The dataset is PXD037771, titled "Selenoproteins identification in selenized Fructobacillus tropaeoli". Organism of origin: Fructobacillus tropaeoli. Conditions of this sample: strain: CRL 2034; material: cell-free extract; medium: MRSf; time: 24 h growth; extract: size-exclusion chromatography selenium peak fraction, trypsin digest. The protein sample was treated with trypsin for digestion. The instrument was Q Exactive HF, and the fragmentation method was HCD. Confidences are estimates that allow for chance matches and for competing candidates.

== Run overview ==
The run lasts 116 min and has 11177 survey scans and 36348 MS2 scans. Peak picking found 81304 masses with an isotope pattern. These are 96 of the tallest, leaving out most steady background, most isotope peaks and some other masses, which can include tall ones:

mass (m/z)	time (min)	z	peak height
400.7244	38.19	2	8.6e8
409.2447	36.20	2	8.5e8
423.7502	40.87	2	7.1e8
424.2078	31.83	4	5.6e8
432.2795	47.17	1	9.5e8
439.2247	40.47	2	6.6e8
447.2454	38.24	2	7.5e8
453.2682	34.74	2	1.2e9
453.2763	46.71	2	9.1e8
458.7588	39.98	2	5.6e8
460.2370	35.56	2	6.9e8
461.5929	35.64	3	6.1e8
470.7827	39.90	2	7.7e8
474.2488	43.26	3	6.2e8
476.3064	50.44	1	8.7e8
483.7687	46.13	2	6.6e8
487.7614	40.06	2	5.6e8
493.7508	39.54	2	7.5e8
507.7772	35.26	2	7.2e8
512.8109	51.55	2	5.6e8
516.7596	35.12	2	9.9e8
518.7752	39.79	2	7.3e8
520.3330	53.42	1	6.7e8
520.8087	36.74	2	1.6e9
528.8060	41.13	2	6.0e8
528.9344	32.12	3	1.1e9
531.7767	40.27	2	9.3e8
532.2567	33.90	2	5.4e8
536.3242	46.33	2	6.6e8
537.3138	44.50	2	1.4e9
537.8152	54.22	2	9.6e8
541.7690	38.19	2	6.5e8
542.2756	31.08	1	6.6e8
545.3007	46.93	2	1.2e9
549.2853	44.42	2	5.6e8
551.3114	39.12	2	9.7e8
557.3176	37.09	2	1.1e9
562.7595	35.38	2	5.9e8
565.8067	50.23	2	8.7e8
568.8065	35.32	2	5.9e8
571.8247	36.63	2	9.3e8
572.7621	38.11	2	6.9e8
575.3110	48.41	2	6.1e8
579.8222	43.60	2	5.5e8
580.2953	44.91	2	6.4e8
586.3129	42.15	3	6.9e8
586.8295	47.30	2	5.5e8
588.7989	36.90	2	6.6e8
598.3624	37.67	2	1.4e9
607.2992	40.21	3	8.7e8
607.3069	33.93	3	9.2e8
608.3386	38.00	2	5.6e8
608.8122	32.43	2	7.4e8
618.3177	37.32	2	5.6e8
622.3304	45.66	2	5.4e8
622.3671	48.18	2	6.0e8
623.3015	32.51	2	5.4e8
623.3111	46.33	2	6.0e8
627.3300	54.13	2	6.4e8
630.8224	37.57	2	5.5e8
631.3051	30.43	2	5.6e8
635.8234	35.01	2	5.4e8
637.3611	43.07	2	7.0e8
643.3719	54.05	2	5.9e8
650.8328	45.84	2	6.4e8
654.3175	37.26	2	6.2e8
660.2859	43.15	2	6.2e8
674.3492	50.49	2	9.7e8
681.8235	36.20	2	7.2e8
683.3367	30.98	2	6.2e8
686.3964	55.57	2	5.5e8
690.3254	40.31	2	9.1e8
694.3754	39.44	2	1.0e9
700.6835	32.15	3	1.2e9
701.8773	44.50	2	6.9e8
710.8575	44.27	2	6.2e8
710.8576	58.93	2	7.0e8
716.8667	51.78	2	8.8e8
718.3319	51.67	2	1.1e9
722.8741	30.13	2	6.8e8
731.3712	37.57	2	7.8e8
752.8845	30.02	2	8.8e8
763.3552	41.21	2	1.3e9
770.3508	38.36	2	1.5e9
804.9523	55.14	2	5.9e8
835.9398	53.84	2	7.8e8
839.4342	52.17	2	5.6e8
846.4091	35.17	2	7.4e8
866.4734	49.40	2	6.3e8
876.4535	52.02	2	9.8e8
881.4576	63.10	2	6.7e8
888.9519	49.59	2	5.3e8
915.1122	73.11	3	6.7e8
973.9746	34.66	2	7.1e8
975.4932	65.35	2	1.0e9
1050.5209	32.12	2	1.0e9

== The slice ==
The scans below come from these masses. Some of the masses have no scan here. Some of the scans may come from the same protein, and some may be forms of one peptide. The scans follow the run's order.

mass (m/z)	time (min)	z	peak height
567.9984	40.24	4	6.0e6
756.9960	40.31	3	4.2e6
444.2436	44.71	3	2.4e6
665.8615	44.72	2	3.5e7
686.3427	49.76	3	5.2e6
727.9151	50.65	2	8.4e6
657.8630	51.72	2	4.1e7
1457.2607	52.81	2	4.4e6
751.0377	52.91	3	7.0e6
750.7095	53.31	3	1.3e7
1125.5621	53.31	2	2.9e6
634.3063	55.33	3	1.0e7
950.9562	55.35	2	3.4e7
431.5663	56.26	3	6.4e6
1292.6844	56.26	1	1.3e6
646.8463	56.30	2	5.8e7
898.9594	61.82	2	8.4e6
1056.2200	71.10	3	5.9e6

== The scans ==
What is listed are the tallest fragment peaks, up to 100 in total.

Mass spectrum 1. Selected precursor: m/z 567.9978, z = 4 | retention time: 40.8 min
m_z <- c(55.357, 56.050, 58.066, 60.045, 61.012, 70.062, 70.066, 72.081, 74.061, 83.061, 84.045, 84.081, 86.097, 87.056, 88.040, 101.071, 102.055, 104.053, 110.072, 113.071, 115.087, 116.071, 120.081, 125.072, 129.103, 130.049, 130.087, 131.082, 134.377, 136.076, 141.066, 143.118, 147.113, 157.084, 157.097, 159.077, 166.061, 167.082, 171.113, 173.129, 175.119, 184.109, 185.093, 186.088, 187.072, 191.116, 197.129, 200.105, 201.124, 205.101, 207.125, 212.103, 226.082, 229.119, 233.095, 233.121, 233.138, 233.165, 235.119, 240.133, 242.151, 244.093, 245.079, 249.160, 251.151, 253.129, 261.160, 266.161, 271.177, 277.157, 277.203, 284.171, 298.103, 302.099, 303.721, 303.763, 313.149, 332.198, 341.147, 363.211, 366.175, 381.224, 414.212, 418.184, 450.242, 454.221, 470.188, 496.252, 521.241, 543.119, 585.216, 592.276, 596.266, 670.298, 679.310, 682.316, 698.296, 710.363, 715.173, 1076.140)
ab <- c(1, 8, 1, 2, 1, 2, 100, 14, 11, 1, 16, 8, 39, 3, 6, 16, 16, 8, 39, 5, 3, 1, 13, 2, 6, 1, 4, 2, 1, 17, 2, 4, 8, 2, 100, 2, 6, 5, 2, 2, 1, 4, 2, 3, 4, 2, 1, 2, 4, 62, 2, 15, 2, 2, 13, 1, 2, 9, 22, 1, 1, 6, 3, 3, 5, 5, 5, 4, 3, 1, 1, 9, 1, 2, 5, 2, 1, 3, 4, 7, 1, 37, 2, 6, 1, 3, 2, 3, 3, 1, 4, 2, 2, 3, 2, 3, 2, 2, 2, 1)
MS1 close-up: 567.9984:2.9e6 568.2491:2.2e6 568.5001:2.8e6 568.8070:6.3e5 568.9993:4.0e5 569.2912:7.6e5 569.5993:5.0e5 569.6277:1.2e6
Fragment matches:
mz,ion
147.113,y1 +K
74.061,y1^2
284.171,y2 +H
381.224,y3 +P
191.116,y3^2
496.252,y4 +D
313.149,y5^2 +E
682.316,y6 +G
670.298,y11^2
233.095,b2 +TM
129.103,y1-H2O
130.087,y1-NH3
266.161,y2-H2O
363.211,y3-H2O
205.101,a2
159.077,internal EG-CO
184.109,internal PN-CO
187.072,internal EG
201.124,internal DL-CO
207.125,internal PH-CO
212.103,internal PN
226.082,internal NE-H2O
229.119,internal DL
235.119,internal PH
244.093,internal NE
245.079,internal ED
249.160,internal YL-CO
251.151,internal LH
277.157,internal YL
302.099,internal DEG
341.147,internal PNE
366.175,internal DLH
414.212,internal LHY
470.188,internal PNEE
585.216,internal PNEED
698.296,internal PNEEDL
70.066,immonium P
84.045,immonium E-H2O
84.081,immonium K-NH3
86.097,immonium L/I
87.056,immonium N
88.040,immonium D
102.055,immonium E
104.053,immonium M
110.072,immonium H
136.076,immonium Y
Best hit: TMPNEEDLHYLDEGEDPHK - probable, 90%

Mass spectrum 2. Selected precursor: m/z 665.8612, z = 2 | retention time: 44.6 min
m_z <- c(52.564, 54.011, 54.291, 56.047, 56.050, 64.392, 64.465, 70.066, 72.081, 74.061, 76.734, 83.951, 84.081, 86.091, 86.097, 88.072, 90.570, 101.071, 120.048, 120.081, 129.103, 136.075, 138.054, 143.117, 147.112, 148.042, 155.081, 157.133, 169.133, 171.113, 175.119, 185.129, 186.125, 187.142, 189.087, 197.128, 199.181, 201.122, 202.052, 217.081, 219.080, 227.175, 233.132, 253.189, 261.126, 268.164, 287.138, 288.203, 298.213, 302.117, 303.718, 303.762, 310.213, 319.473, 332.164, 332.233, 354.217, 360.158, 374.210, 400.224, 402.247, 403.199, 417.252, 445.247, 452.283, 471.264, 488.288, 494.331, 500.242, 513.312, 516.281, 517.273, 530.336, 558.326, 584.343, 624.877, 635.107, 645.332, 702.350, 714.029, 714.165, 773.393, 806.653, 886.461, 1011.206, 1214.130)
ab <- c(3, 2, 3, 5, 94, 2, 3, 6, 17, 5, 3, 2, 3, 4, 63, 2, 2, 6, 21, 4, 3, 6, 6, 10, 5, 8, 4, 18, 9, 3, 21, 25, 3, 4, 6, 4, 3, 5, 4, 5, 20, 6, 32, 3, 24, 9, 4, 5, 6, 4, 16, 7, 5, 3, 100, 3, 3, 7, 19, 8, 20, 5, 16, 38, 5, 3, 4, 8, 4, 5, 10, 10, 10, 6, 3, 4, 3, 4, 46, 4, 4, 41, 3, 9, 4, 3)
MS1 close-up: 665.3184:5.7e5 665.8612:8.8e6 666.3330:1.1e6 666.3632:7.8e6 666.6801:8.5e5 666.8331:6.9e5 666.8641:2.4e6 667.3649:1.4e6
Fragment matches:
mz,ion
175.119,y1 +R
288.203,y2 +I
402.247,y3 +N
517.273,y4 +D
645.332,y5 +Q
702.350,y6 +G
773.393,y7 +A
185.129,b2 +LA
332.164,b3 +M[Oxidation]
445.247,b4 +L
558.326,b5 +L
500.242,y4-NH3
268.164,b3-CH4SO
494.331,b5-CH4SO
157.133,a2
417.252,a4
530.336,a5
199.181,internal LL-CO
219.080,internal AM[Oxidation]
227.175,internal LL
233.132,internal M[Oxidation]L-CO
261.126,internal M[Oxidation]L
298.213,internal LLA
374.210,internal M[Oxidation]LL
86.097,immonium L/I
101.071,immonium Q
Best hit: LAM[Oxidation]LLAGQDNIR - confident, 99%

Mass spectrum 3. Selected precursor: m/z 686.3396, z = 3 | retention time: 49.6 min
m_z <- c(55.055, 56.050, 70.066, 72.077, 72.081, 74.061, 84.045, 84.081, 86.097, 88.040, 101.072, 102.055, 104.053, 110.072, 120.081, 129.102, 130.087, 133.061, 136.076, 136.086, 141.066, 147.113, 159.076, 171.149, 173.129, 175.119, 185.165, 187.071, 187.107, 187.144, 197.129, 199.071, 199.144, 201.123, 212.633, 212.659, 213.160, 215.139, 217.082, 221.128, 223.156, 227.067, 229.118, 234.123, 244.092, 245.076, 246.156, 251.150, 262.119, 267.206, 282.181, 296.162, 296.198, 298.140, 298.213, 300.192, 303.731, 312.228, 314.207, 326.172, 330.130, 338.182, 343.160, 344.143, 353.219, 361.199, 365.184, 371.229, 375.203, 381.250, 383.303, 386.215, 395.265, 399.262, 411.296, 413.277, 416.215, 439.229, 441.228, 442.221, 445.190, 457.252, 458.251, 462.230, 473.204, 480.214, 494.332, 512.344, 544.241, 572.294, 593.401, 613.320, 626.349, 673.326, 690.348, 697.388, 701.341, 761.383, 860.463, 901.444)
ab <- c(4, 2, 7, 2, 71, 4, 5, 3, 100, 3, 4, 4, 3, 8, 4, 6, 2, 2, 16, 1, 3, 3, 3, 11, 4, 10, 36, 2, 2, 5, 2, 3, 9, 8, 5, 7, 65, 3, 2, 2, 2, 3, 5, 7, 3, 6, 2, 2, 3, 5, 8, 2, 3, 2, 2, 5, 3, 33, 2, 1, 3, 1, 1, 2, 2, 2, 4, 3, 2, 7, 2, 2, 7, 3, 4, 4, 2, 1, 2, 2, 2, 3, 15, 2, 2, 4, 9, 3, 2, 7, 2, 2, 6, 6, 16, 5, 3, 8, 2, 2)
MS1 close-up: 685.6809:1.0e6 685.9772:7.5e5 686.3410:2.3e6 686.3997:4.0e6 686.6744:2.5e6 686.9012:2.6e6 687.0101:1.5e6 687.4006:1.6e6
Fragment matches:
mz,ion
175.119,y1 +R
361.199,y2 +W
458.251,y3 +P
572.294,y4 +N
701.341,y5 +E
386.215,b3 +RQT
457.252,b4 +A
673.326,b6 +TD
901.444,b8 +LD
441.228,y3-NH3
442.221,b8-H2O^2
343.160,internal VDQ
344.143,internal DLD
445.190,internal TDLD
70.066,immonium P
72.081,immonium V
74.061,immonium T
84.045,immonium E-H2O
86.097,immonium L/I
88.040,immonium D
101.072,immonium Q
102.055,immonium E
Best hit: RQTATDLDLVDQENPWR - confident, 99%
Further peaks fit a co-eluting peptide: IVVVTVAPIDM[Oxidation]AK (2+, m/z 686.40): y1 147.113, b2 213.160, b3 312.228, y3 365.184, b4 411.296, y4 480.214, b5 512.344, y6 690.348, y7 761.383

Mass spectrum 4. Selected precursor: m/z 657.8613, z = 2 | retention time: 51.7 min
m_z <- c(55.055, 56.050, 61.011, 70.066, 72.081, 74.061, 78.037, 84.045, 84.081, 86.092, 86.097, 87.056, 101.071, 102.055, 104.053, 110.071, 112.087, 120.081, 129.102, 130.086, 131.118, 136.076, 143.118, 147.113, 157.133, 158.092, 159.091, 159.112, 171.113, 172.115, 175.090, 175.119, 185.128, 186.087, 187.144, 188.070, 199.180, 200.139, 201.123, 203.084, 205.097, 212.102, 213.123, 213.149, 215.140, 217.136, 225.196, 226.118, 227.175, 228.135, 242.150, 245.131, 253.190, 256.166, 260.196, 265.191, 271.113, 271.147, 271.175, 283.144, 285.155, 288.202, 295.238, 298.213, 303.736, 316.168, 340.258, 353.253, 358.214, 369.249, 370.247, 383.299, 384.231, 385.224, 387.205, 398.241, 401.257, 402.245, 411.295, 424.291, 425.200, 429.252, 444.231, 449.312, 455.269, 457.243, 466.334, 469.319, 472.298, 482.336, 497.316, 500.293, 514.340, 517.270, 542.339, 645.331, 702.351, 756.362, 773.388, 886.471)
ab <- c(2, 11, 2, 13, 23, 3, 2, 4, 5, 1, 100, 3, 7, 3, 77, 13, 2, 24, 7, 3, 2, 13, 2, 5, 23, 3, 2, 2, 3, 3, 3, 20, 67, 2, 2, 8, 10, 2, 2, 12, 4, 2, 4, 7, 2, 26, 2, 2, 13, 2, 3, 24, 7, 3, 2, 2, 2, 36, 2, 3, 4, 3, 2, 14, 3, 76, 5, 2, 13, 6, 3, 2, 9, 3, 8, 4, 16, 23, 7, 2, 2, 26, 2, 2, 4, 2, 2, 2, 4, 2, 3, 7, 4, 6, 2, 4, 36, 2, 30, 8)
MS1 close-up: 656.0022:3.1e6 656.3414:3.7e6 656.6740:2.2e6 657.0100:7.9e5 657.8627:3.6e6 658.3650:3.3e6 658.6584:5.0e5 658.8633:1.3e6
Relative to scan 2, this peptide measures about 16.00 Da lighter. Recurring here: that scan's b2, y1, y2, y3, y4, y5, y6 and y7. Shifted by that mass: scan 2's b3 to 316.168, b4 to 429.252, b5 to 542.339.
Fragment matches:
mz,ion
175.119,y1 +R
288.202,y2 +I
402.245,y3 +N
517.270,y4 +D
645.331,y5 +Q
702.351,y6 +G
773.388,y7 +A
886.471,y8 +L
185.128,b2 +LA
316.168,b3 +M
429.252,b4 +L
542.339,b5 +L
158.092,y1-NH3
271.175,y2-NH3
384.231,y3-H2O
756.362,y7-NH3
157.133,a2
401.257,a4
514.340,a5
175.090,internal AM-CO
186.087,internal GQ
199.180,internal LL-CO
200.139,internal NI-CO
203.084,internal AM
217.136,internal ML-CO
227.175,internal LL
228.135,internal NI
242.150,internal LAG
245.131,internal ML
298.213,internal LLA
358.214,internal MLL
84.045,immonium Q-NH3
86.097,immonium L/I
87.056,immonium N
101.071,immonium Q
104.053,immonium M
112.087,immonium R-NH3
Best hit: LAMLLAGQDNIR - confident, 99%

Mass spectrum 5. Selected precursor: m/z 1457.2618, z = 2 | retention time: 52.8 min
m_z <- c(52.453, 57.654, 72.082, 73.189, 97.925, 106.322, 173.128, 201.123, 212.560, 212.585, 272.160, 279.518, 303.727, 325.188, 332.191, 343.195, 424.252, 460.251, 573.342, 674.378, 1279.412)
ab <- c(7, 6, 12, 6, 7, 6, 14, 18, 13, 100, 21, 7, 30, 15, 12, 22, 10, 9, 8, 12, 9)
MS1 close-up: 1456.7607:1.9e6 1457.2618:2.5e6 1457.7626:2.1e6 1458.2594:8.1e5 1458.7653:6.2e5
Fragment matches: nothing assigned
Best hit: unidentified

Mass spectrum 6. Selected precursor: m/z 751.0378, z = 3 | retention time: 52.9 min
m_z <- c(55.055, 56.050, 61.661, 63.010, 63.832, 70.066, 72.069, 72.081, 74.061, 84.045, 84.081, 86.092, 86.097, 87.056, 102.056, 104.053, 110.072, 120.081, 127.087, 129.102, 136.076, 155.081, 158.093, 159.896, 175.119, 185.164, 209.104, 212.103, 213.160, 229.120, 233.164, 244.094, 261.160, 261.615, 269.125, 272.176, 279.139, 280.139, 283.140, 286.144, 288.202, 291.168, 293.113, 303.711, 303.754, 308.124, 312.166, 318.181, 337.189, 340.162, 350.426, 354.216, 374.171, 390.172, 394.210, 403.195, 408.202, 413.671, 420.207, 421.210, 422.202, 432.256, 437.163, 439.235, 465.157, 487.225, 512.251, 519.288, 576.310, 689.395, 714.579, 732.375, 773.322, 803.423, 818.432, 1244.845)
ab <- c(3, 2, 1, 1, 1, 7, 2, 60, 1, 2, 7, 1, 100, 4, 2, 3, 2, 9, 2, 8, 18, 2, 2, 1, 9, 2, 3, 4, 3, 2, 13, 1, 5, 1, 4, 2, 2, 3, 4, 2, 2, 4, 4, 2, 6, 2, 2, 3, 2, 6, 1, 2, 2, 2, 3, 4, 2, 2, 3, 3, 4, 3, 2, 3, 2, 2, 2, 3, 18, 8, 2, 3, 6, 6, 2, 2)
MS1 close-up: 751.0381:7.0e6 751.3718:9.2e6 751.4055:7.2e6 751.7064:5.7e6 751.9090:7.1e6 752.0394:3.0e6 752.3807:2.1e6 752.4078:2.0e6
Fragment matches:
mz,ion
175.119,y1 +R
288.202,y2 +I
432.256,y4 +GS
519.288,y5 +S
576.310,y6 +G
689.395,y7 +L
818.432,y8 +E
209.104,b2 +AH
280.139,b3 +A
408.202,b4 +Q
773.322,b7 +SYD
158.093,y1-NH3
185.164,internal LV-CO
213.160,internal LV
229.120,internal DL
293.113,internal YE
72.081,immonium V
84.045,immonium E-H2O
86.097,immonium L/I
102.056,immonium E
110.072,immonium H
136.076,immonium Y
Best hit: AHAQSYDLVLN[Deamidated]GYELGSGSIR - probable, 90%

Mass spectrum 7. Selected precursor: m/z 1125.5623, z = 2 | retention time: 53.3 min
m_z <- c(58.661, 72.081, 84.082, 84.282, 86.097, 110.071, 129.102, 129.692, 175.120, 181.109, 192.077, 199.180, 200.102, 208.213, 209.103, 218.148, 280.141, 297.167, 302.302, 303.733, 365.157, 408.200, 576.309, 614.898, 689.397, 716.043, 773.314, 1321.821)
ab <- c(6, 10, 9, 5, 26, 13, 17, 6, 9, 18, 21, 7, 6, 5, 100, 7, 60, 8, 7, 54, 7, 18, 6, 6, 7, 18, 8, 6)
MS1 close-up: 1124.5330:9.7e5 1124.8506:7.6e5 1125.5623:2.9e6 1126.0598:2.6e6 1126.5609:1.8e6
Against scan 6, the neutral mass is about 0.98 Da lighter. Recurring here: that scan's b2, b3, b4, b7, y1, y6 and y7.
Fragment matches:
mz,ion
175.120,y1 +R
576.309,y6
689.397,y7 +L
209.103,b2 +AH
280.141,b3 +A
408.200,b4 +Q
773.314,b7 +SYD
181.109,a2
200.102,internal AQ
72.081,immonium V
86.097,immonium L/I
110.071,immonium H
Best hit: AHAQSYDLVLNGYELGSGSIR - probable, 90%

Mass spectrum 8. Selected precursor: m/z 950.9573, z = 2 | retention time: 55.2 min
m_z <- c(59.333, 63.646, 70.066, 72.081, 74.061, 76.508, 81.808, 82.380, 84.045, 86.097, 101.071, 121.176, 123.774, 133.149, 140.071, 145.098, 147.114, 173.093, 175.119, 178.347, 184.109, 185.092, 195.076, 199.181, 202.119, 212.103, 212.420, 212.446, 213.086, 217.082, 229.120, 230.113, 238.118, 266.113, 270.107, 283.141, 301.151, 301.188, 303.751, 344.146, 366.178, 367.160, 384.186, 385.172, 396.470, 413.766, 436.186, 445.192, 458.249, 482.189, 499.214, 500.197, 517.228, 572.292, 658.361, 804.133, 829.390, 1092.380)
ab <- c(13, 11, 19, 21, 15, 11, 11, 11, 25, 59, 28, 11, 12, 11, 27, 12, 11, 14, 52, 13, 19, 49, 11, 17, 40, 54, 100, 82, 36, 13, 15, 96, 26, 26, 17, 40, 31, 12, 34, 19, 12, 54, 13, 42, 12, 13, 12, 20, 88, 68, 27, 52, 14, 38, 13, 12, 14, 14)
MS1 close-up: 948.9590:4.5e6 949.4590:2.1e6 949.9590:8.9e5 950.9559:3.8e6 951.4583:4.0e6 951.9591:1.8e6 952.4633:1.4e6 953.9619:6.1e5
Relative to scan 3, this peptide measures about 156.10 Da lighter. Shared peaks include scan 3's y1, y3 and y4. Moved by the same mass: scan 3's b3 to 230.113 (b2 here), b4 to 301.151 (b3 here), b6 to 517.228 (b5 here).
Fragment matches:
mz,ion
175.119,y1 +R
458.249,y3 +PW
572.292,y4 +N
829.390,y6 +QE
230.113,b2 +QT
301.151,b3 +A
517.228,b5 +TD
212.103,b2-H2O
213.086,b2-NH3
283.141,b3-H2O
384.186,b4-H2O
385.172,b4-NH3
499.214,b5-H2O
500.197,b5-NH3
101.071,a1
202.119,a2
145.098,internal TA-CO
173.093,internal TA
217.082,internal TD
229.120,internal DL
344.146,internal DLD
445.192,internal TDLD
70.066,immonium P
72.081,immonium V
74.061,immonium T
84.045,immonium E-H2O
86.097,immonium L/I
Best hit: QTATDLDLVDQENPWR - probable, 90%

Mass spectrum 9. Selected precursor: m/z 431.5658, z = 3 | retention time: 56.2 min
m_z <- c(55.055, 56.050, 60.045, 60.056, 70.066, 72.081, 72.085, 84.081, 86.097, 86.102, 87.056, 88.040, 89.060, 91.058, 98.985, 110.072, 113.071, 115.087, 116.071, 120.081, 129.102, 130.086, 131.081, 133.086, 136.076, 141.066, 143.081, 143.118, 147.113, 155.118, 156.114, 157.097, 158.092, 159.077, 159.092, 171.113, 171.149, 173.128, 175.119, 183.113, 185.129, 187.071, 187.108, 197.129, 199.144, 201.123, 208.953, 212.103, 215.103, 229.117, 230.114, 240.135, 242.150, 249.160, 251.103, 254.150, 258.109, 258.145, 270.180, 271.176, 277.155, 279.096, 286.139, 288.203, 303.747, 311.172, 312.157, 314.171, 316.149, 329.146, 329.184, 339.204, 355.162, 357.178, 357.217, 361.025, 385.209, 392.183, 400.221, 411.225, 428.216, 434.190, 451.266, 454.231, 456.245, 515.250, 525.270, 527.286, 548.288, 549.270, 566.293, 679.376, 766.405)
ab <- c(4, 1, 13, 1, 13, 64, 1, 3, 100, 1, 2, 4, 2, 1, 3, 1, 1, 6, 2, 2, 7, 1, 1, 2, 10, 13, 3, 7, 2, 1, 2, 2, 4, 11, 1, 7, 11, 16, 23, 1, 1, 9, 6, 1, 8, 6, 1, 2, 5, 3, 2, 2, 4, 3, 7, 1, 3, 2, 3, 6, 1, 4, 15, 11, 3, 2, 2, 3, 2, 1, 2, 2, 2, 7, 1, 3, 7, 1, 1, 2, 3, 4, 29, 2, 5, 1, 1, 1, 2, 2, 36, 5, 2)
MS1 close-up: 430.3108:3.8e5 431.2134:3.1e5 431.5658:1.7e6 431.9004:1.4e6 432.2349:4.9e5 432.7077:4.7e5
Fragment matches:
mz,ion
175.119,y1 +R
288.203,y2 +L
451.266,y3 +Y
566.293,y4 +D
679.376,y5 +L
766.405,y6 +S
187.071,b2 +AD
286.139,b3 +V
385.209,b4 +V
456.245,b5 +A
527.286,b6 +A
158.092,y1-NH3
271.176,y2-NH3
548.288,y4-H2O
549.270,y4-NH3
159.077,a2
258.145,a3
115.087,internal AA-CO
143.081,internal AA
143.118,internal VA-CO
171.113,internal VA
171.149,internal VV-CO
173.128,internal SL-CO
183.113,internal SL-H2O
187.108,internal DV-CO
199.144,internal VV
201.123,internal SL
212.103,internal AAS-H2O
215.103,internal DV
229.117,internal LD
230.114,internal AAS
242.150,internal VAA
249.160,internal YL-CO
251.103,internal DY-CO
270.180,internal VVA
277.155,internal YL
279.096,internal DY
314.171,internal DVV
316.149,internal SLD
329.184,internal VAAS
392.183,internal LDY
60.045,immonium S
72.081,immonium V
86.097,immonium L/I
88.040,immonium D
136.076,immonium Y
Best hit: ADVVAASLDYLR - confident, 99%

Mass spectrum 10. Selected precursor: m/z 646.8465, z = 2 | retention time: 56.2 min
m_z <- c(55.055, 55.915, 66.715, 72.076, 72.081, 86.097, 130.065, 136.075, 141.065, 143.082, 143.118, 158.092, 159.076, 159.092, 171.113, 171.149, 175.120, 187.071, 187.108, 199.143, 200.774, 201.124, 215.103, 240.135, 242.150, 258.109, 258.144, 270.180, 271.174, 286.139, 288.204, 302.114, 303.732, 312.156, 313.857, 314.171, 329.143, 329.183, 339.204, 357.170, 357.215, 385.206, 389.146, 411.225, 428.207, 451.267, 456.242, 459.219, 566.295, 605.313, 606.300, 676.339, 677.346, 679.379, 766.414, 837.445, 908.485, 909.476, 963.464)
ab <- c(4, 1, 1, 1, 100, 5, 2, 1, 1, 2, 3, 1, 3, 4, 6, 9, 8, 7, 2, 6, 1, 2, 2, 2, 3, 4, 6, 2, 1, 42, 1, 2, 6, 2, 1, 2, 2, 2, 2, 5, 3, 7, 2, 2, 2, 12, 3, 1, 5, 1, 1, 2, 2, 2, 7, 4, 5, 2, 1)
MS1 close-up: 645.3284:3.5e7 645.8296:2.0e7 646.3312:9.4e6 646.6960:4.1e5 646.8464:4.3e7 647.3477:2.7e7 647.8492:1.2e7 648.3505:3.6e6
The same neutral mass as scan 9, at another charge and at about the same time. Recurring here: scan 9's b4, b5, y1, y2, y3, y4, y5 and y6.
Fragment matches:
mz,ion
175.120,y1 +R
288.204,y2 +L
451.267,y3 +Y
566.295,y4 +D
679.379,y5 +L
766.414,y6 +S
837.445,y7 +A
908.485,y8 +A
187.071,b2 +AD
286.139,b3 +V
385.206,b4 +V
456.242,b5 +A
158.092,y1-NH3
271.174,y2-NH3
159.076,a2
258.144,a3
357.215,a4
143.082,internal AA
143.118,internal VA-CO
171.113,internal VA
171.149,internal VV-CO
187.108,internal DV-CO
199.143,internal VV
201.124,internal SL
215.103,internal DV
242.150,internal VAA
270.180,internal VVA
314.171,internal DVV
329.183,internal VAAS
72.081,immonium V
86.097,immonium L/I
136.075,immonium Y
Best hit: ADVVAASLDYLR - confident, 99%

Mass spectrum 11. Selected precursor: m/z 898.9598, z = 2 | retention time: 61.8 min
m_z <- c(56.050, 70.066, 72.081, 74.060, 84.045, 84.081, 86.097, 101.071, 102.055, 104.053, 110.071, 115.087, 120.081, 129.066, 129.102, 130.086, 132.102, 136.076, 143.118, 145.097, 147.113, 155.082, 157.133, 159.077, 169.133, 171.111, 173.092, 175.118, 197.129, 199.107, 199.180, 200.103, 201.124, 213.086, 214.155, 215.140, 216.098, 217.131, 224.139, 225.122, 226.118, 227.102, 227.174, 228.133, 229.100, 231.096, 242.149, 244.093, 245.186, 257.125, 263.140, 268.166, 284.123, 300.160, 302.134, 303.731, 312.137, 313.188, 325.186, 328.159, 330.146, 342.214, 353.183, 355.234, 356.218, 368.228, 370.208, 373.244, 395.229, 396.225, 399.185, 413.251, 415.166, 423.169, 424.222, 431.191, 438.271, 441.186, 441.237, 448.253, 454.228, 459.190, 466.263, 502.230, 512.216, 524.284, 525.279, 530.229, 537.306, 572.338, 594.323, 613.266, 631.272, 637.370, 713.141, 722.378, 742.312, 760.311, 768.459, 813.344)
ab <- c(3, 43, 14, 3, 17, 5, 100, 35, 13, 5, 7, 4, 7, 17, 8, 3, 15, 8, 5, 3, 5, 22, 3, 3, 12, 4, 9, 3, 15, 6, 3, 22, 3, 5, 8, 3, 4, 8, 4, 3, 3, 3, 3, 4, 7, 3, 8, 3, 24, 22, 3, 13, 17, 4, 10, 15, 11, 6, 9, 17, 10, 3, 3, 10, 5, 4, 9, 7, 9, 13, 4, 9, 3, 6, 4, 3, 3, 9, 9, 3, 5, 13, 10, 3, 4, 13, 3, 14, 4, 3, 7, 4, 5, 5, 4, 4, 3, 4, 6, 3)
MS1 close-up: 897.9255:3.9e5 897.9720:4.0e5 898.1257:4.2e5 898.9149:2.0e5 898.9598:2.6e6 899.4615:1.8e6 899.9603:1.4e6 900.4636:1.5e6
Fragment matches:
mz,ion
132.102,y1 +L
245.186,y2 +L
373.244,y3 +Q
572.338,y6 +AGA
768.459,y8 +PV
173.092,b2 +AT
302.134,b3 +E
399.185,b4 +P
530.229,b5 +M
631.272,b6 +T
760.311,b7 +E
227.174,y2-H2O
355.234,y3-H2O
356.218,y3-NH3
155.082,b2-H2O
284.123,b3-H2O
512.216,b5-H2O
613.266,b6-H2O
742.312,b7-H2O
813.344,b8-H2O
145.097,a2
502.230,a5
200.103,internal AGA
228.133,internal VAG
257.125,internal GAQ
268.166,internal PVA
312.137,internal PMT-H2O
313.188,internal AQL
325.186,internal PVAG
328.159,internal AGAQ
330.146,internal PMT
370.208,internal GAQL
395.229,internal PTPV
396.225,internal PVAGA
459.190,internal TEPM
466.263,internal PTPVA
524.284,internal PVAGAQ
70.066,immonium P
72.081,immonium V
74.060,immonium T
84.045,immonium E-H2O
86.097,immonium L/I
101.071,immonium Q
102.055,immonium E
104.053,immonium M
Best hit: ATEPMTEAPTPVAGAQLL - confident, 99%

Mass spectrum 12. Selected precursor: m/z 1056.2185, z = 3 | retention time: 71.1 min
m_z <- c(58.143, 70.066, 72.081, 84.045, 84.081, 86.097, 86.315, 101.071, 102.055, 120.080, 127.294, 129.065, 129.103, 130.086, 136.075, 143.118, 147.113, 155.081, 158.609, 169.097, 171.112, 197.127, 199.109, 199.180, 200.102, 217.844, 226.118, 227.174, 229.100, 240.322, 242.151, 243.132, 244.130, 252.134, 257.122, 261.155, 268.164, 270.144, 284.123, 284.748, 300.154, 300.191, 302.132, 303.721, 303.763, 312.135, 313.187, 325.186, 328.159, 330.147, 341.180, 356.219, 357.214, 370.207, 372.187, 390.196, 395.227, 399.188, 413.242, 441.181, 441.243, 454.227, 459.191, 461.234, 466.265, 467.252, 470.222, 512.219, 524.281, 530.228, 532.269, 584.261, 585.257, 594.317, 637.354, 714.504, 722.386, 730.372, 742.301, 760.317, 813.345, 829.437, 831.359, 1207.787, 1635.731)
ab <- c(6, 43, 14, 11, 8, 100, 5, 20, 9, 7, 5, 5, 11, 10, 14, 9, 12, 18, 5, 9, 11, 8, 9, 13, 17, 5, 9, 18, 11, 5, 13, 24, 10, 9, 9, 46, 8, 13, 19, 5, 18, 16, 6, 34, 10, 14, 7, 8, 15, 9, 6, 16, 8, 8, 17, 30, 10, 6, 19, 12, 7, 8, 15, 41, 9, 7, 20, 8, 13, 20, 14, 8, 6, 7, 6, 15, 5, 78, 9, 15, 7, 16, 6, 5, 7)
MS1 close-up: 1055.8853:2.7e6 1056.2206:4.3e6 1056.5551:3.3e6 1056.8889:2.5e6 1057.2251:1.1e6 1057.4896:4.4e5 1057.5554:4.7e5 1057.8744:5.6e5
Fragment matches:
mz,ion
147.113,y1 +K
261.155,y2 +N
390.196,y3 +E
461.234,y4 +A
302.132,b3 +ATE
399.188,b4 +P
530.228,b5 +M
760.317,b7 +TE
831.359,b8 +A
129.103,y1-H2O
130.086,y1-NH3
244.130,y2-NH3
372.187,y3-H2O
155.081,b2-H2O
284.123,b3-H2O
512.219,b5-H2O
742.301,b7-H2O
813.345,b8-H2O
200.102,internal AGA
252.134,internal APT-H2O
257.122,internal GAQ
268.164,internal PVA
270.144,internal APT
300.154,internal ELG
312.135,internal PMT-H2O
313.187,internal AQL
325.186,internal PVAG
328.159,internal AGAQ
330.147,internal PMT
356.219,internal LLE
370.207,internal GAQL
395.227,internal PTPV
459.191,internal TEPM
466.265,internal PTPVA
524.281,internal PVAGAQ
70.066,immonium P
72.081,immonium V
84.045,immonium E-H2O
84.081,immonium K-NH3
86.097,immonium L/I
101.071,immonium Q
102.055,immonium E
Best hit: ATEPMTEAPTPVAGAQLLELGLEVPTSAENK at M+2 - probable, 85%

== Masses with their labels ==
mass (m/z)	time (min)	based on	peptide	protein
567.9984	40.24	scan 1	TMPNEEDLHYLDEGEDPHK	aspS (or a close relative)
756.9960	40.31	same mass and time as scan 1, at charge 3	TMPNEEDLHYLDEGEDPHK	aspS (or a close relative)
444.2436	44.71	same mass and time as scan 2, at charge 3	LAM[Oxidation]LLAGQDNIR	aspS
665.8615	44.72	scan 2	LAM[Oxidation]LLAGQDNIR	aspS
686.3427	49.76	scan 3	RQTATDLDLVDQENPWR	aspS
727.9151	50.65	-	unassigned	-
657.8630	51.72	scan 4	LAMLLAGQDNIR	aspS
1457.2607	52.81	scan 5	unassigned	-
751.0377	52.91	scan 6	AHAQSYDLVLN[Deamidated]GYELGSGSIR	aspS
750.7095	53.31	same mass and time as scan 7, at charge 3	AHAQSYDLVLNGYELGSGSIR	aspS
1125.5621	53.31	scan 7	AHAQSYDLVLNGYELGSGSIR	aspS
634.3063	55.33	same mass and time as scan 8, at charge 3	QTATDLDLVDQENPWR	aspS
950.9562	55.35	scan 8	QTATDLDLVDQENPWR	aspS
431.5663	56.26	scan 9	ADVVAASLDYLR	aspS
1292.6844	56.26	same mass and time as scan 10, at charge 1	ADVVAASLDYLR	aspS
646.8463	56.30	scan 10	ADVVAASLDYLR	aspS
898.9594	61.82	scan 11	ATEPMTEAPTPVAGAQLL	aspS
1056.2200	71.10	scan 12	ATEPMTEAPTPVAGAQLLELGLEVPTSAENK at M+2	aspS

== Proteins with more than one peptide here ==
- Scans 1, 2, 3, 4, 6, 7, 8, 9, 10, 11 and 12: 8 peptides of Aspartate--tRNA(Asp/Asn) ligase (aspS, A0A3F3H097). These scans cover residues 399-427, 454-493, 542-553 and 564-594 of its 594 residues. 1 of the peptides could also come from a close relative.